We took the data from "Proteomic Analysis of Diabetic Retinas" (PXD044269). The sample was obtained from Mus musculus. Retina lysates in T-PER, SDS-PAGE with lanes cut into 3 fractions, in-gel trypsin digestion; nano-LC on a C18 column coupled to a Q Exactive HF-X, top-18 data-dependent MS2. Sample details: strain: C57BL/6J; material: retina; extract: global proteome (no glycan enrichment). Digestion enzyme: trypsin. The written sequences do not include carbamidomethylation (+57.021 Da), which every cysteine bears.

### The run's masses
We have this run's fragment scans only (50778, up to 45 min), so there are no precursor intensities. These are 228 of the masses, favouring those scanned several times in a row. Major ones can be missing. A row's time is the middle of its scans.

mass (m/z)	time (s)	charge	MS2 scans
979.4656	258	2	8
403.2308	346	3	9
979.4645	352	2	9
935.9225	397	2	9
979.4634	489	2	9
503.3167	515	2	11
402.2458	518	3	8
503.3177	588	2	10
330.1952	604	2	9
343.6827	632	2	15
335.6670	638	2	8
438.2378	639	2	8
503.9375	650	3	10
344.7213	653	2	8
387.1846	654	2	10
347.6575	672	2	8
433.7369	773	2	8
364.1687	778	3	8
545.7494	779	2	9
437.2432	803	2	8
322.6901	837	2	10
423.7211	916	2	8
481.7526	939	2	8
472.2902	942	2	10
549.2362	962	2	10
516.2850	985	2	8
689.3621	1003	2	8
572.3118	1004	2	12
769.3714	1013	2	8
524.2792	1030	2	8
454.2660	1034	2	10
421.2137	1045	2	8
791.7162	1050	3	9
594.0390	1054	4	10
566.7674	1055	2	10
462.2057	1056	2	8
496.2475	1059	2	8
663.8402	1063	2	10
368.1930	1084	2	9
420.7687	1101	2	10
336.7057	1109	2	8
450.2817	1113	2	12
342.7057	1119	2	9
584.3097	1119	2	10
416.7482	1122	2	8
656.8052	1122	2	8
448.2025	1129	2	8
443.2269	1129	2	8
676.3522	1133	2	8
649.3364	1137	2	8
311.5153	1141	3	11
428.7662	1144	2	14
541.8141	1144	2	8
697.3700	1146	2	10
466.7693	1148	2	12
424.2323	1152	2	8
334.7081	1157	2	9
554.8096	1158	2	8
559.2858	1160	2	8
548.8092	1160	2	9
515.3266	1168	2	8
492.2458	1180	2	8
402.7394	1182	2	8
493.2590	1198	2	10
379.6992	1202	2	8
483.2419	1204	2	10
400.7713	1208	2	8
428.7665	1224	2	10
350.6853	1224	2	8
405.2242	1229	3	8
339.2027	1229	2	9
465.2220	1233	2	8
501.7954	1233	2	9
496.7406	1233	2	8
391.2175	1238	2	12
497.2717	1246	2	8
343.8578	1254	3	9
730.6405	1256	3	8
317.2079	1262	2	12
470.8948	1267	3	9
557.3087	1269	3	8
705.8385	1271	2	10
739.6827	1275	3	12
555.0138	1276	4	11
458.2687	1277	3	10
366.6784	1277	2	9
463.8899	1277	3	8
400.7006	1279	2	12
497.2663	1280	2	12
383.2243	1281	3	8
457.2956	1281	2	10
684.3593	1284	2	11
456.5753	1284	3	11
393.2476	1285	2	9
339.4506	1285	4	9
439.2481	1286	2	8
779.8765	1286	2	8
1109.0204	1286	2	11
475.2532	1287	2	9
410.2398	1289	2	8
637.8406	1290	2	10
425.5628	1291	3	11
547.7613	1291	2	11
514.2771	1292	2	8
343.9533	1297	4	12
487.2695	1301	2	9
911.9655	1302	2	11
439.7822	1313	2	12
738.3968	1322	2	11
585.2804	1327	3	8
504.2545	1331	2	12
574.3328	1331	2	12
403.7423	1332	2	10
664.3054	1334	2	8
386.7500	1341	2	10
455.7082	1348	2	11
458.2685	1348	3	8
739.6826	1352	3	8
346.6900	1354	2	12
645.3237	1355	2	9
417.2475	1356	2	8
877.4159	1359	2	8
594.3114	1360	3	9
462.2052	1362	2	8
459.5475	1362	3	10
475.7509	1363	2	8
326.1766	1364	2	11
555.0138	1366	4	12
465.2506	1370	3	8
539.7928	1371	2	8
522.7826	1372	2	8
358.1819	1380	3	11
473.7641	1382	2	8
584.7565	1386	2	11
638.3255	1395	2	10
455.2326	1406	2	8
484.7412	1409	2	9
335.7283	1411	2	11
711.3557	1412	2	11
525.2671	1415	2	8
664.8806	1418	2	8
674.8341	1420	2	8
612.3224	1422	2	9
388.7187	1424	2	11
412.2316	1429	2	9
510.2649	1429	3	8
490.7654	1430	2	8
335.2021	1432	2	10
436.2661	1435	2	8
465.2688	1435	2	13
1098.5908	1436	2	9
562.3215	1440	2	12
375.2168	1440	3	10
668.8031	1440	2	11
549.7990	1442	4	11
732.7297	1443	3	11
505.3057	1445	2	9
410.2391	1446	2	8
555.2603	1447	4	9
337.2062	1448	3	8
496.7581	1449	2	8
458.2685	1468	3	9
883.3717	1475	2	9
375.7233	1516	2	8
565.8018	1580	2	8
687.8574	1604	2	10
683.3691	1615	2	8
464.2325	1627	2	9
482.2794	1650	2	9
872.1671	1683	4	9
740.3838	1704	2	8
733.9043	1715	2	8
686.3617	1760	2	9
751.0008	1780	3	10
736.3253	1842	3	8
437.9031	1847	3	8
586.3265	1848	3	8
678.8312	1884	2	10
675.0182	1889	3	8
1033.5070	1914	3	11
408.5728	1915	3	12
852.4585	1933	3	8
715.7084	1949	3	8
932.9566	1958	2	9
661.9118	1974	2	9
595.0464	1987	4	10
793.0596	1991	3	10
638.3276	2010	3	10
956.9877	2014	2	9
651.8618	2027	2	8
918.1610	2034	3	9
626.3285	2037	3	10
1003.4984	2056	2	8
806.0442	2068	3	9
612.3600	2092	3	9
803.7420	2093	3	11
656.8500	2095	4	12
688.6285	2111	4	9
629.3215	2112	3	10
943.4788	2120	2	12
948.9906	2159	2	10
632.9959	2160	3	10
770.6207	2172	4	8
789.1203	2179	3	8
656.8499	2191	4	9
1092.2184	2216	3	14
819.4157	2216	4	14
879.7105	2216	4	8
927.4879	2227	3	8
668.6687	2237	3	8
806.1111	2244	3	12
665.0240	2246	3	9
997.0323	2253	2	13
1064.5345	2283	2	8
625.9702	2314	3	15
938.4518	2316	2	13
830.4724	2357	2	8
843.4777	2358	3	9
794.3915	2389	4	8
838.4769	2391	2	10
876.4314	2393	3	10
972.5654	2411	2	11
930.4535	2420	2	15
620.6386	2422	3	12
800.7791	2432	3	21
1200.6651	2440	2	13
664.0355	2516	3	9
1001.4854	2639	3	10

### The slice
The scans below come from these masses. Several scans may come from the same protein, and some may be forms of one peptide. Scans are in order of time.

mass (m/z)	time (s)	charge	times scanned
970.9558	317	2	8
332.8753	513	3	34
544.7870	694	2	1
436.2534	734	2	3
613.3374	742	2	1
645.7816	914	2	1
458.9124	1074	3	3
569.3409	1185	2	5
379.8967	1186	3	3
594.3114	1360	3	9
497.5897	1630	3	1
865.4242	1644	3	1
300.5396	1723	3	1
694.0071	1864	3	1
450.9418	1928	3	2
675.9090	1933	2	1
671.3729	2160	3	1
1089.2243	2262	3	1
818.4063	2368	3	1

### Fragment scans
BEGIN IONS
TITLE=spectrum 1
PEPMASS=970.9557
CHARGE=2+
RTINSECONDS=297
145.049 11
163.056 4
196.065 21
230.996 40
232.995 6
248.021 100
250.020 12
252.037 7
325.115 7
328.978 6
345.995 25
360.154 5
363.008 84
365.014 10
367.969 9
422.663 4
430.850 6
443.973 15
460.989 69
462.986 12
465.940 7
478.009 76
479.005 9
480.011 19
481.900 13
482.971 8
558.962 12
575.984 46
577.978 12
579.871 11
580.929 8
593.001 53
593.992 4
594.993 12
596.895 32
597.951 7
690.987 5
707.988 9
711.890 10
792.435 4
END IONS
Fragment assignments: no assignments
Best candidate: unassigned

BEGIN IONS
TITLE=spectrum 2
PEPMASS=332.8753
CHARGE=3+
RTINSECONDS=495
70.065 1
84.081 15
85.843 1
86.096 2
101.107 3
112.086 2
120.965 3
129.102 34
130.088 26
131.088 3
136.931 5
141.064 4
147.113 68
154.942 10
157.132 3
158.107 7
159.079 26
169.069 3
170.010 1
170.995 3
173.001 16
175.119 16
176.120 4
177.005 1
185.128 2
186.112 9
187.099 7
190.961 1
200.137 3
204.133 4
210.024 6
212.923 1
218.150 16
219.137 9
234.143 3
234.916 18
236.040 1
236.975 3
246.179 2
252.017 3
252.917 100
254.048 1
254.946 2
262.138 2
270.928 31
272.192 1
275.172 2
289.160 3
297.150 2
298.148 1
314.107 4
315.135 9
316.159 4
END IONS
Fragment assignments: no assignments
Best candidate: unidentified

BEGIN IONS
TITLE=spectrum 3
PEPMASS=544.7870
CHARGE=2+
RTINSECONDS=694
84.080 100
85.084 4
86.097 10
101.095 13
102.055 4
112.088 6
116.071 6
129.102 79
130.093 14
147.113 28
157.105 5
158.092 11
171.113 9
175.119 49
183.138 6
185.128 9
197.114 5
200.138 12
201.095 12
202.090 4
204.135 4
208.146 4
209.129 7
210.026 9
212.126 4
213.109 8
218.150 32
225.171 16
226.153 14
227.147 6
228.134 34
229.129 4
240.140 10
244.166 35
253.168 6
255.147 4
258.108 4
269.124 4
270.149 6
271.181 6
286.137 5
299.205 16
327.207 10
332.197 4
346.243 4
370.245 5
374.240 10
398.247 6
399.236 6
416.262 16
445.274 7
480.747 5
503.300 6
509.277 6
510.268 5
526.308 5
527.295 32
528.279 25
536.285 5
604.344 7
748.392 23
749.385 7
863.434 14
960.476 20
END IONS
Fragment assignments: 175.119 y(1) | 503.300 y(4) | 604.344 y(5) | 748.392 y(7) | 863.434 y(8) | 960.476 y(9) | 480.747 y(9)^2 | 226.153 b(2) | 158.092 y(1)-17 | 208.146 b(2)-18 | 209.129 b(2)-17 | 536.285 precursor-17^2 | 84.080 immonium K-17 | 112.088 immonium R-17 | 85.084 immonium K-17+i
Best candidate: KPDGSTVTQR (prob. 0.99)

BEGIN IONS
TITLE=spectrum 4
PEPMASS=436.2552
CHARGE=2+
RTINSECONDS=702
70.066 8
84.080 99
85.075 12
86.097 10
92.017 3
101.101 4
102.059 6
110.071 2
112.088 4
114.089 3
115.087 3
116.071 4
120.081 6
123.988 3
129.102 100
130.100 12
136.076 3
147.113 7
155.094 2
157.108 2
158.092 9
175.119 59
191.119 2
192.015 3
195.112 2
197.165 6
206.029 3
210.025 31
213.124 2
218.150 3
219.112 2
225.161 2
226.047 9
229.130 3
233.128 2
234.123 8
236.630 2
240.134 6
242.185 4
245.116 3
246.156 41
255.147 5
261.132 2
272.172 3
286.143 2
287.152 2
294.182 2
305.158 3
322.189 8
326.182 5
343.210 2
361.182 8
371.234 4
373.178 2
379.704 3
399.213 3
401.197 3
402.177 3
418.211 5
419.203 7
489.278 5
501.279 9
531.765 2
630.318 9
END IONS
Fragment assignments: 175.119 y(1) | 246.156 y(2) | 343.210 y(3) | 501.279 y(5) | 630.318 y(6) | 379.704 y(7)^2 | 242.185 b(2) | 371.234 b(3) | 157.108 y(1)-18 | 158.092 y(1)-17 | 229.130 y(2)-17 | 326.182 y(3)-17 | 225.161 b(2)-17 | 240.134 internal-APA | 70.066 immonium P | 84.080 immonium K-17 | 86.097 immonium L/I | 112.088 immonium R-17
Best candidate: LKESAPAR (prob. 0.99)

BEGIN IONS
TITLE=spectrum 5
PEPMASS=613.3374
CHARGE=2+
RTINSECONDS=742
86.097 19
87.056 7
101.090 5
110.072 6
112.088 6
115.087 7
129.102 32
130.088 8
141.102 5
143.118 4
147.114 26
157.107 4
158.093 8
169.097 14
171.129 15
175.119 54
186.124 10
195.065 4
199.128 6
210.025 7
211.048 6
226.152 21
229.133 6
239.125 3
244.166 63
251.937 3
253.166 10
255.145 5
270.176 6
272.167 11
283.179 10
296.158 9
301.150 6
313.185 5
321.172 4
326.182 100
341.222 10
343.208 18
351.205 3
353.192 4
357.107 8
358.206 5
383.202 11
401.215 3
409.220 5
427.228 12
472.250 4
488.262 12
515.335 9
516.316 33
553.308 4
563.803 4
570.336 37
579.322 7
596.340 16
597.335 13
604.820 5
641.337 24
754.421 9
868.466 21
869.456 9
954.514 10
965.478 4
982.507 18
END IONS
Fragment assignments: 147.114 y(1) | 244.166 y(2) | 358.206 y(3) | 472.250 y(4) | 641.337 b(5) | 321.172 b(5)^2 | 754.421 b(6) | 868.466 b(7) | 982.507 b(8) | 129.102 y(1)-18 | 130.088 y(1)-17 | 253.166 b(2)-17 | 965.478 b(8)-17 | 954.514 a(8) | 604.820 precursor-17^2 | 86.097 immonium L/I | 87.056 immonium N | 112.088 immonium R-17
Best candidate: IRQNEINNPK (prob. 0.99)

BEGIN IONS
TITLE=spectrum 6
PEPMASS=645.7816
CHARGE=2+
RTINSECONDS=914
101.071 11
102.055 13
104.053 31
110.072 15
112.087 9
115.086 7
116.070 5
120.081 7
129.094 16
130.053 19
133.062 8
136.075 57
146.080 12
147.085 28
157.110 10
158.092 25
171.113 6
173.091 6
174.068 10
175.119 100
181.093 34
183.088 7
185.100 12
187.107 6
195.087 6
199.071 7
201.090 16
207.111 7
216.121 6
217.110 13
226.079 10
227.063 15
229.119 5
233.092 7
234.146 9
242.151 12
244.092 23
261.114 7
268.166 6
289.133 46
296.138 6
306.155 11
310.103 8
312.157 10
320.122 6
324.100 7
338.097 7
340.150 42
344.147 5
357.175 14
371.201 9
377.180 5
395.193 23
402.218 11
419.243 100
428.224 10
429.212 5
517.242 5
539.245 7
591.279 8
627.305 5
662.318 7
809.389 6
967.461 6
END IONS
Fragment assignments: 234.146 y(2) | 371.201 y(3) | 428.224 y(4) | 591.279 y(5) | 662.318 y(6) | 809.389 y(7) | 967.461 y(9) | 324.100 b(2) | 110.072 immonium H | 120.081 immonium F | 136.075 immonium Y
Best candidate: YCSAFAYGHSK (prob. 0.90)

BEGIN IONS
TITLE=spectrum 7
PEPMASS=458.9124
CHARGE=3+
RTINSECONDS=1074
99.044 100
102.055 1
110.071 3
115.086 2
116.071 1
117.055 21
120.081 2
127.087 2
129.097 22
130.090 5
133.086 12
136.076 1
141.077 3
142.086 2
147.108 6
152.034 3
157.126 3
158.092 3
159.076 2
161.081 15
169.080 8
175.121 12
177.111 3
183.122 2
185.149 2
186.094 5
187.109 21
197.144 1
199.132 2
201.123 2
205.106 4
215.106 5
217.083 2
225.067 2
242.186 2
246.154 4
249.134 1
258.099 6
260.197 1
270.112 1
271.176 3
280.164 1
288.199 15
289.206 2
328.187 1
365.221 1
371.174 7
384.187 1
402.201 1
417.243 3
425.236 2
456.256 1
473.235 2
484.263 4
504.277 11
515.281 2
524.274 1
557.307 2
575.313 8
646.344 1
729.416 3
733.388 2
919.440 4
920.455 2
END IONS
Fragment assignments: 175.121 y(1) | 288.199 y(2) | 417.243 y(3) | 504.277 y(4) | 575.313 y(5) | 646.344 y(6) | 733.388 y(7) | 919.440 y(9) | 524.274 y(10)^2 | 215.106 b(2) | 328.187 b(3) | 158.092 y(1)-17 | 271.176 y(2)-17 | 557.307 y(5)-18 | 187.109 a(2) | 402.201 internal-KGES | 102.055 immonium E
Best candidate: DVLKGESAASEIR (prob. 0.99)

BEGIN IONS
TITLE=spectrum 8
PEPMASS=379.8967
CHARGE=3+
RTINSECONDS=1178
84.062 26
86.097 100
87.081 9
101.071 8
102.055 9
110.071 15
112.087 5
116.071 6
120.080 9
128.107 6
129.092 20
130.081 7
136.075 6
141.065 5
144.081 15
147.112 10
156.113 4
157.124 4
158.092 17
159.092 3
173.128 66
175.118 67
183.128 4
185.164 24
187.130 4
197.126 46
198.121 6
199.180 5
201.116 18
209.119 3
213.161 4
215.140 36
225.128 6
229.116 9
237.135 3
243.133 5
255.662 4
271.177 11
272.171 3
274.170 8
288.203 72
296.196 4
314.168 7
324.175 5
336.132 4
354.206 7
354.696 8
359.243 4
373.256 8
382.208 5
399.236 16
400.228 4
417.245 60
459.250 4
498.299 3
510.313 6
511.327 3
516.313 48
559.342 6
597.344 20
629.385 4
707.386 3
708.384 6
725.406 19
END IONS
Fragment assignments: 175.118 y(1) | 373.256 y(3) | 187.130 y(3)^2 | 510.313 y(4) | 255.662 y(4)^2 | 597.344 y(5) | 725.406 y(6) | 213.161 b(2) | 158.092 y(1)-17 | 707.386 y(6)-18 | 708.384 y(6)-17 | 354.206 y(6)-18^2 | 354.696 y(6)-17^2 | 185.164 a(2) | 86.097 immonium L/I | 101.071 immonium Q | 110.071 immonium H | 112.087 immonium R-17
Best candidate: VLSIQSHVVR (prob. 0.99)

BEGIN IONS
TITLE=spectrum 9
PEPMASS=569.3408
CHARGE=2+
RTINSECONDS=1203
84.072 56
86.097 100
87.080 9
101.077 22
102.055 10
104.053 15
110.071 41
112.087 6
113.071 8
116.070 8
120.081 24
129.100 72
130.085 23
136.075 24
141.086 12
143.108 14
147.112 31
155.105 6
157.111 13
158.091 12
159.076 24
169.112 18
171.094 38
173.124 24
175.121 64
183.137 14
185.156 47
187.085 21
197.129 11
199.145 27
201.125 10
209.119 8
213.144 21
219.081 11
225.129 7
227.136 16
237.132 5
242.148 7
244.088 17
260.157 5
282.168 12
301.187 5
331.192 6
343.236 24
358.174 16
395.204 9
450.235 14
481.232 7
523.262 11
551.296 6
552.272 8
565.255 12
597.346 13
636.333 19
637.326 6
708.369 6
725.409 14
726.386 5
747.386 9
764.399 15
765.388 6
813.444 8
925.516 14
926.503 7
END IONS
Same neutral mass as scan 8, in a different charge state and at about the same time. The peaks in common include that scan's y(1), y(5) and y(6).
Fragment assignments: 175.121 y(1) | 597.346 y(5) | 725.409 y(6) | 925.516 y(8) | 158.091 y(1)-17 | 708.369 y(6)-17 | 86.097 immonium L/I | 110.071 immonium H | 112.087 immonium R-17
Best candidate: VLSIQSHVVR (prob. 0.90)

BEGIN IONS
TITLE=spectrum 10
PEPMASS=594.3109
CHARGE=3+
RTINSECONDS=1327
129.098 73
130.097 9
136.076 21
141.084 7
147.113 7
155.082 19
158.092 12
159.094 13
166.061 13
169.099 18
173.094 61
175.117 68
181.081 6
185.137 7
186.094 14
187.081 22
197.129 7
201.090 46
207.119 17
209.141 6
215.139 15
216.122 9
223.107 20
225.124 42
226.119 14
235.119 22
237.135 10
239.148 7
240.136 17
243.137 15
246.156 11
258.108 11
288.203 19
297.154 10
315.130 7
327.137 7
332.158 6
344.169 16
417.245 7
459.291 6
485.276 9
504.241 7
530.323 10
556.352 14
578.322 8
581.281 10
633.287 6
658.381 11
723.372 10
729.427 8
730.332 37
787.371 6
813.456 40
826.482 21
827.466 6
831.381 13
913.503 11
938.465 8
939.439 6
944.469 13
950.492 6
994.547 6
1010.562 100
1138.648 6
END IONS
Fragment assignments: 175.117 y(1) | 288.203 y(2) | 417.245 y(3) | 530.323 y(4) | 658.381 y(5) | 729.427 y(6) | 826.482 y(7) | 913.503 y(8) | 1010.562 y(9) | 1138.648 y(10) | 201.090 b(2) | 158.092 y(1)-17 | 173.094 a(2) | 258.108 internal-EAG | 297.154 internal-PAQ | 315.130 internal-EGQ
Best candidate: AEAGEGQKPSPAQLELR (prob. 0.99)

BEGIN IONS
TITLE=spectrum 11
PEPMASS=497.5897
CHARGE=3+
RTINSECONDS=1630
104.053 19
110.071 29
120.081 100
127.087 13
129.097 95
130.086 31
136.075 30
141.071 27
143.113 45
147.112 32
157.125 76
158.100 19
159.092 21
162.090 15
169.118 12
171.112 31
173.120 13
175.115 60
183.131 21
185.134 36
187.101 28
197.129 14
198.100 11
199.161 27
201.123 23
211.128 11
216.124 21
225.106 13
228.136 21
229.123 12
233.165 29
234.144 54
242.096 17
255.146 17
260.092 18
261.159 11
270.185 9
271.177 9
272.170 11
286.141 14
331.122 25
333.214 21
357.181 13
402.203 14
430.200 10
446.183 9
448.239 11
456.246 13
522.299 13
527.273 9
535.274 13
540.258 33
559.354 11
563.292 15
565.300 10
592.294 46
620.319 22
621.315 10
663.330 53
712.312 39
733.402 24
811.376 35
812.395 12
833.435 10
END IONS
Fragment assignments: 147.112 y(1) | 234.144 y(2) | 333.214 y(3) | 448.239 y(4) | 535.274 y(5) | 592.294 y(6) | 663.330 y(7) | 833.435 y(9) | 357.181 b(4) | 456.246 b(5) | 130.086 y(1)-17 | 228.136 internal-GVA | 286.141 internal-DIG | 104.053 immonium M
Best candidate: ADIGVAMGIAGSDVSK (prob. 0.99)

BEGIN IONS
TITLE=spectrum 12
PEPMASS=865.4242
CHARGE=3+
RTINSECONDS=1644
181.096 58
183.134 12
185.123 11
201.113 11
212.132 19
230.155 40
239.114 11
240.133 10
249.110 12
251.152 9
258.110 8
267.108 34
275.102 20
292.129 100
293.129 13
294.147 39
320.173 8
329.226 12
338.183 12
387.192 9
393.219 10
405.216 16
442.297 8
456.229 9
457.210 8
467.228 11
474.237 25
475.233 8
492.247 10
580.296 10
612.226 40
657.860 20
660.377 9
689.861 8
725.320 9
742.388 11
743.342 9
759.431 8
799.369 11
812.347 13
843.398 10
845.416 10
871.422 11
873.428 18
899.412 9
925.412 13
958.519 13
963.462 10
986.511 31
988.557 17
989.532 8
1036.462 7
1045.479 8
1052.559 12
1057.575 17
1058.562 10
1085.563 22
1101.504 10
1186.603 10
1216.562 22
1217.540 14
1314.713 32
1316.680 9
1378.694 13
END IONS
Fragment assignments: 294.147 y(2) | 393.219 y(3) | 1378.694 y(11) | 689.861 y(11)^2 | 292.129 b(2) | 405.216 b(3) | 492.247 b(4) | 742.388 b(6) | 871.422 b(7) | 1101.504 b(9) | 1216.562 b(10) | 1314.713 y(11)-64 | 657.860 y(11)-64^2 | 275.102 b(2)-17 | 474.237 b(4)-18 | 1036.462 b(17)-17^2 | 320.173 internal-SIH-18 | 338.183 internal-SIH | 467.228 internal-SIHE
Best candidate: YQLSIHETEDPNDNRYLLVM[Oxidation]K (prob. 0.90)

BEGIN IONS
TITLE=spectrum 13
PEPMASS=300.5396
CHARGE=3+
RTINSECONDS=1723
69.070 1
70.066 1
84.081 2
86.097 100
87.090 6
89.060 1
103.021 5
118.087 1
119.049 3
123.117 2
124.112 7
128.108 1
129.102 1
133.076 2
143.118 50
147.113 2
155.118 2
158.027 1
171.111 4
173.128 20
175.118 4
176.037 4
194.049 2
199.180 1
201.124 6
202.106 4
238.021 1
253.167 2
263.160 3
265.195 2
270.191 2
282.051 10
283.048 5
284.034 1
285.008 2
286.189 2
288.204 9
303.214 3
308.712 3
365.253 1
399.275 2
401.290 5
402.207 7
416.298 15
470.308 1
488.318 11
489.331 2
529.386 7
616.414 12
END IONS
Fragment assignments: 147.113 y(1) | 303.214 y(2) | 416.298 y(3) | 529.386 y(4) | 265.195 y(4)^2 | 616.414 y(5) | 308.712 y(5)^2 | 365.253 y(6)^2 | 171.111 b(2) | 129.102 y(1)-18 | 286.189 y(2)-17 | 399.275 y(3)-17 | 143.118 a(2) | 173.128 internal-LS-28 | 201.124 internal-LS | 270.191 internal-LR | 470.308 internal-SILR | 84.081 immonium K-17 | 86.097 immonium L/I
Best candidate: GLLSILRK (prob. 0.99)

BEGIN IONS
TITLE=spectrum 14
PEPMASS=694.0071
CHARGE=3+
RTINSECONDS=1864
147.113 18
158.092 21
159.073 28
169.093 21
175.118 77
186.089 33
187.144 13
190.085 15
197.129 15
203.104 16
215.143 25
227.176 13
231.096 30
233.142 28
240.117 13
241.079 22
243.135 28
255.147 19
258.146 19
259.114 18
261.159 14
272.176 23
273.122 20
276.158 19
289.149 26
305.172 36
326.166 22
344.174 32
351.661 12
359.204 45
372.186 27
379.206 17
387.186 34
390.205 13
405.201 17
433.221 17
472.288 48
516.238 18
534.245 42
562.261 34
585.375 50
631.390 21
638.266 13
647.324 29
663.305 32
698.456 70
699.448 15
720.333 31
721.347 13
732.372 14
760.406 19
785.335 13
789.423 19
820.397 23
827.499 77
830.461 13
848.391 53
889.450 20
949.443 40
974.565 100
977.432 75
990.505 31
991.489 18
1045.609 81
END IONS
Fragment assignments: 147.113 y(1) | 276.158 y(2) | 405.201 y(3) | 203.104 y(3)^2 | 534.245 y(4) | 647.324 y(5) | 760.406 y(6) | 889.450 y(7) | 990.505 y(8) | 433.221 b(3) | 562.261 b(4) | 663.305 b(5) | 720.333 b(6) | 848.391 b(7) | 977.432 b(8) | 258.146 y(2)-18 | 387.186 y(3)-18 | 516.238 y(4)-18 | 259.114 y(4)-17^2 | 273.122 b(4)-17^2 | 351.661 b(6)-18^2 | 820.397 a(7) | 949.443 a(8)
Best candidate: RFEETGQELTELLEEEK (prob. 0.99)
Another precursor seems to contribute: ASGQAFELILSPR (2+, m/z 694.88): 175.118 y(1) | 359.204 y(3) | 472.288 y(4) | 585.375 y(5) | 698.456 y(6) | 827.499 y(7) | 974.565 y(8) | 1045.609 y(9)

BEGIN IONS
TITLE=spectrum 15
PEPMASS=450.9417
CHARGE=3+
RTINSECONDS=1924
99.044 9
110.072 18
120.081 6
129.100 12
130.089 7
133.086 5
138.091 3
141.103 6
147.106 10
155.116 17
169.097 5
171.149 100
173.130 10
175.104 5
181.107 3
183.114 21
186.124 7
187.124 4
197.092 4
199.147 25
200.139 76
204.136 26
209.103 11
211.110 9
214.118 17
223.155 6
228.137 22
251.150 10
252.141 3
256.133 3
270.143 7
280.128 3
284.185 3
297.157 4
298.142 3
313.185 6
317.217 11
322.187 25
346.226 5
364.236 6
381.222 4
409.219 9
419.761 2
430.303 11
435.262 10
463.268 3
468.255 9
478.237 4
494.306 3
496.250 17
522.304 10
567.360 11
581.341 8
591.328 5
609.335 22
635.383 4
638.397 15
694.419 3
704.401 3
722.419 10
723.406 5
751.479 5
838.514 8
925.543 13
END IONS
Fragment assignments: 204.136 y(2) | 317.217 y(3) | 430.303 y(4) | 567.360 y(5) | 284.185 y(5)^2 | 638.397 y(6) | 751.479 y(7) | 838.514 y(8) | 419.761 y(8)^2 | 925.543 y(9) | 463.268 y(9)^2 | 199.147 b(2) | 313.185 b(3) | 130.089 y(1)-17 | 186.124 y(2)-18 | 171.149 a(2) | 322.187 internal-IAH | 364.236 internal-HLI | 409.219 internal-SIAH | 110.072 immonium H
Best candidate: VVNLSSIAHLIGK (prob. 0.99)

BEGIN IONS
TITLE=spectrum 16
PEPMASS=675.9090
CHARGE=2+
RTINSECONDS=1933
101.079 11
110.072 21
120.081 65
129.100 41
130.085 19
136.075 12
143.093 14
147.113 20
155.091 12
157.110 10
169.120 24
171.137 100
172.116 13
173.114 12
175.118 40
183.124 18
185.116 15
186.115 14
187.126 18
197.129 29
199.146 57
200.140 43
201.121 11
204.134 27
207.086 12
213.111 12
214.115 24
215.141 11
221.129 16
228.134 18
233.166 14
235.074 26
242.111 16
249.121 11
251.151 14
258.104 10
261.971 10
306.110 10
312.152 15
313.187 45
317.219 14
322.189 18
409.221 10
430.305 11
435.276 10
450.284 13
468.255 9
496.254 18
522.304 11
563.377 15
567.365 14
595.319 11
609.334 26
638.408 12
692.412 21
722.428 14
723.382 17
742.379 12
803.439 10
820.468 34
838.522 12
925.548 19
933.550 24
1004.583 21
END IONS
Same neutral mass as scan 15, at another charge and at about the same time. Shared peaks include scan 15's b(3), y(2), y(3), y(4), y(5), y(6), y(8) and y(9).
Fragment assignments: 147.113 y(1) | 204.134 y(2) | 317.219 y(3) | 430.305 y(4) | 567.365 y(5) | 638.408 y(6) | 838.522 y(8) | 925.548 y(9) | 199.146 b(2) | 313.187 b(3) | 130.085 y(1)-17 | 322.189 internal-IAH | 409.221 internal-SIAH | 435.276 internal-IAHL | 110.072 immonium H
Best candidate: VVNLSSIAHLIGK (prob. 0.99)

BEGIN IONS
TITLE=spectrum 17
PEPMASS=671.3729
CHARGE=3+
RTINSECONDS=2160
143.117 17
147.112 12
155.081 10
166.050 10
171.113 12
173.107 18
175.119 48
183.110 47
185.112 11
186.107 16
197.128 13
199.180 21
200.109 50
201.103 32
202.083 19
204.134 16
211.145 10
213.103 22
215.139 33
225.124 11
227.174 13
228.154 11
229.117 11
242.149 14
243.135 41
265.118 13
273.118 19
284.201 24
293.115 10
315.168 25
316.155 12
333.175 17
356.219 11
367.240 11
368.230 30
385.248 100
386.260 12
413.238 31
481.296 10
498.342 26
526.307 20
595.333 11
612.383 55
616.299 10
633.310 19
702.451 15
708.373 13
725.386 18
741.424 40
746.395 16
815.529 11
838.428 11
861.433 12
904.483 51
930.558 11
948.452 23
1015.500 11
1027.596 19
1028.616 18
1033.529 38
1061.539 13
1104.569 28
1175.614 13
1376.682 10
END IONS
Fragment assignments: 147.112 y(1) | 204.134 y(2) | 333.175 y(3) | 633.310 y(6) | 746.395 y(7) | 861.433 y(8) | 948.452 y(9) | 1061.539 y(10) | 242.149 b(2) | 526.307 b(5) | 725.386 b(7) | 315.168 y(3)-18 | 316.155 y(3)-17 | 616.299 y(6)-17 | 225.124 b(2)-17 | 708.373 b(7)-17
Best candidate: LQNGLQALLISDLSNVEGK (prob. 0.99)
Another precursor seems to contribute: GLIEIISNAAEYENIPIR (3+, m/z 672.37): 171.113 b(2) | 175.119 y(1) | 413.238 b(4) | 612.383 y(5) | 741.424 y(6) | 904.483 y(7) | 1033.529 y(8) | 1104.569 y(9) | 1376.682 y(12)

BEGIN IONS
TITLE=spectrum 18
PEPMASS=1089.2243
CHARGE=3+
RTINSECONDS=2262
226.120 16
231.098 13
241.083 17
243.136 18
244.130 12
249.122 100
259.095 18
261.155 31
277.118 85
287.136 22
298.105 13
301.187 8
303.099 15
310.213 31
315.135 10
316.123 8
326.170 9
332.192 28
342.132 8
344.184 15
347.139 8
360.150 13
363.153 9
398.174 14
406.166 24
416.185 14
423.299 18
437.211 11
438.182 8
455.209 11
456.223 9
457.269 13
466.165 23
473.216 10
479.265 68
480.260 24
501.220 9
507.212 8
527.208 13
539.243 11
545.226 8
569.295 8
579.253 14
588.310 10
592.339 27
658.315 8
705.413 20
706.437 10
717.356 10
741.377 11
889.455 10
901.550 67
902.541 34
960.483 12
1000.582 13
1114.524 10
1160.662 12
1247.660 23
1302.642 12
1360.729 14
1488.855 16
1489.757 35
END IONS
Fragment assignments: 261.155 y(2) | 332.192 y(3) | 479.265 y(4) | 592.339 y(5) | 901.550 y(8) | 1160.662 y(10) | 1247.660 y(11) | 1488.855 y(13) | 277.118 b(2) | 406.166 b(3) | 507.212 b(4) | 244.130 y(2)-17 | 249.122 a(2) | 231.098 internal-ET | 243.136 internal-EL | 287.136 internal-TGQ | 310.213 internal-PVL | 326.170 internal-ELT-18 | 344.184 internal-ELT | 347.139 internal-SCV | 423.299 internal-PVLI | 456.223 internal-CVPV | 501.220 internal-LEEE
Best candidate: FEETGQELTELLEEEKLSCVPVLIFANK (prob. 0.90)

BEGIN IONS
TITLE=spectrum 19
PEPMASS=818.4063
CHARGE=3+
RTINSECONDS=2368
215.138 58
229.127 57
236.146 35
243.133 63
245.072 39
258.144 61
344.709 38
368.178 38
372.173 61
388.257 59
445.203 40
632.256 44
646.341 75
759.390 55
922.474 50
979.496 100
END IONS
Fragment assignments: 388.257 y(3) | 646.341 y(5) | 922.474 y(7) | 979.496 y(8) | 258.144 y(2)-17 | 372.173 internal-LEE
Best candidate: VGQTAFDVADEDILGYLEELQK (prob. 0.60)

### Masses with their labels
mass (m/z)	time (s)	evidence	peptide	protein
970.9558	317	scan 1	unknown	-
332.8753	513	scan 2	unknown	-
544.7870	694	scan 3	KPDGSTVTQR	Pdxk
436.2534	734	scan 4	LKESAPAR	Rdh12
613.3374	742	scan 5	IRQNEINNPK	Sf3a1
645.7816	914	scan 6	YCSAFAYGHSK	Rdh12
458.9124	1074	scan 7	DVLKGESAASEIR	Rdh12
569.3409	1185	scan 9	VLSIQSHVVR	Pdxk
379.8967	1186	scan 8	VLSIQSHVVR	Pdxk
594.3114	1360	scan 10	AEAGEGQKPSPAQLELR	Pdxk
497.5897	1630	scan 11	ADIGVAMGIAGSDVSK	Atp1a3
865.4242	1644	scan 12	YQLSIHETEDPNDNRYLLVM[Oxidation]K	Atp1a3
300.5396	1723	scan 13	GLLSILRK	Arl3
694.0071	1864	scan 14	RFEETGQELTELLEEEK	Arl3
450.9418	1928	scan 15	VVNLSSIAHLIGK	Rdh12
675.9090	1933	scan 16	VVNLSSIAHLIGK	Rdh12
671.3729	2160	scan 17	LQNGLQALLISDLSNVEGK	Nrdc
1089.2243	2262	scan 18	FEETGQELTELLEEEKLSCVPVLIFANK	Arl3
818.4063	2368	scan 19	VGQTAFDVADEDILGYLEELQK (uncertain)	Ppp1r12a, if the peptide is right

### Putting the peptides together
- Scans 3, 8, 9 and 10: 3 peptides of Pyridoxal kinase (Pdxk, Q8K183). These scans cover residues 7-16, 209-218 and 276-292 of its 312 residues.
- Scans 4, 6, 7, 15 and 16: 4 peptides of Retinol dehydrogenase 12 (Rdh12, Q8BYK4). These scans cover residues 72-84, 162-182 and 194-204 of its 316 residues.
- Scans 11 and 12: 2 peptides of Sodium/potassium-transporting ATPase subunit alpha-3 (Atp1a3, Q6PIC6). These scans cover residues 478-498 and 718-733 of its 1013 residues.
- Scans 13, 14 and 18: 3 peptides of ADP-ribosylation factor-like protein 3 (Arl3, Q9WUL7). These scans cover residues 2-9 and 99-127 of its 182 residues.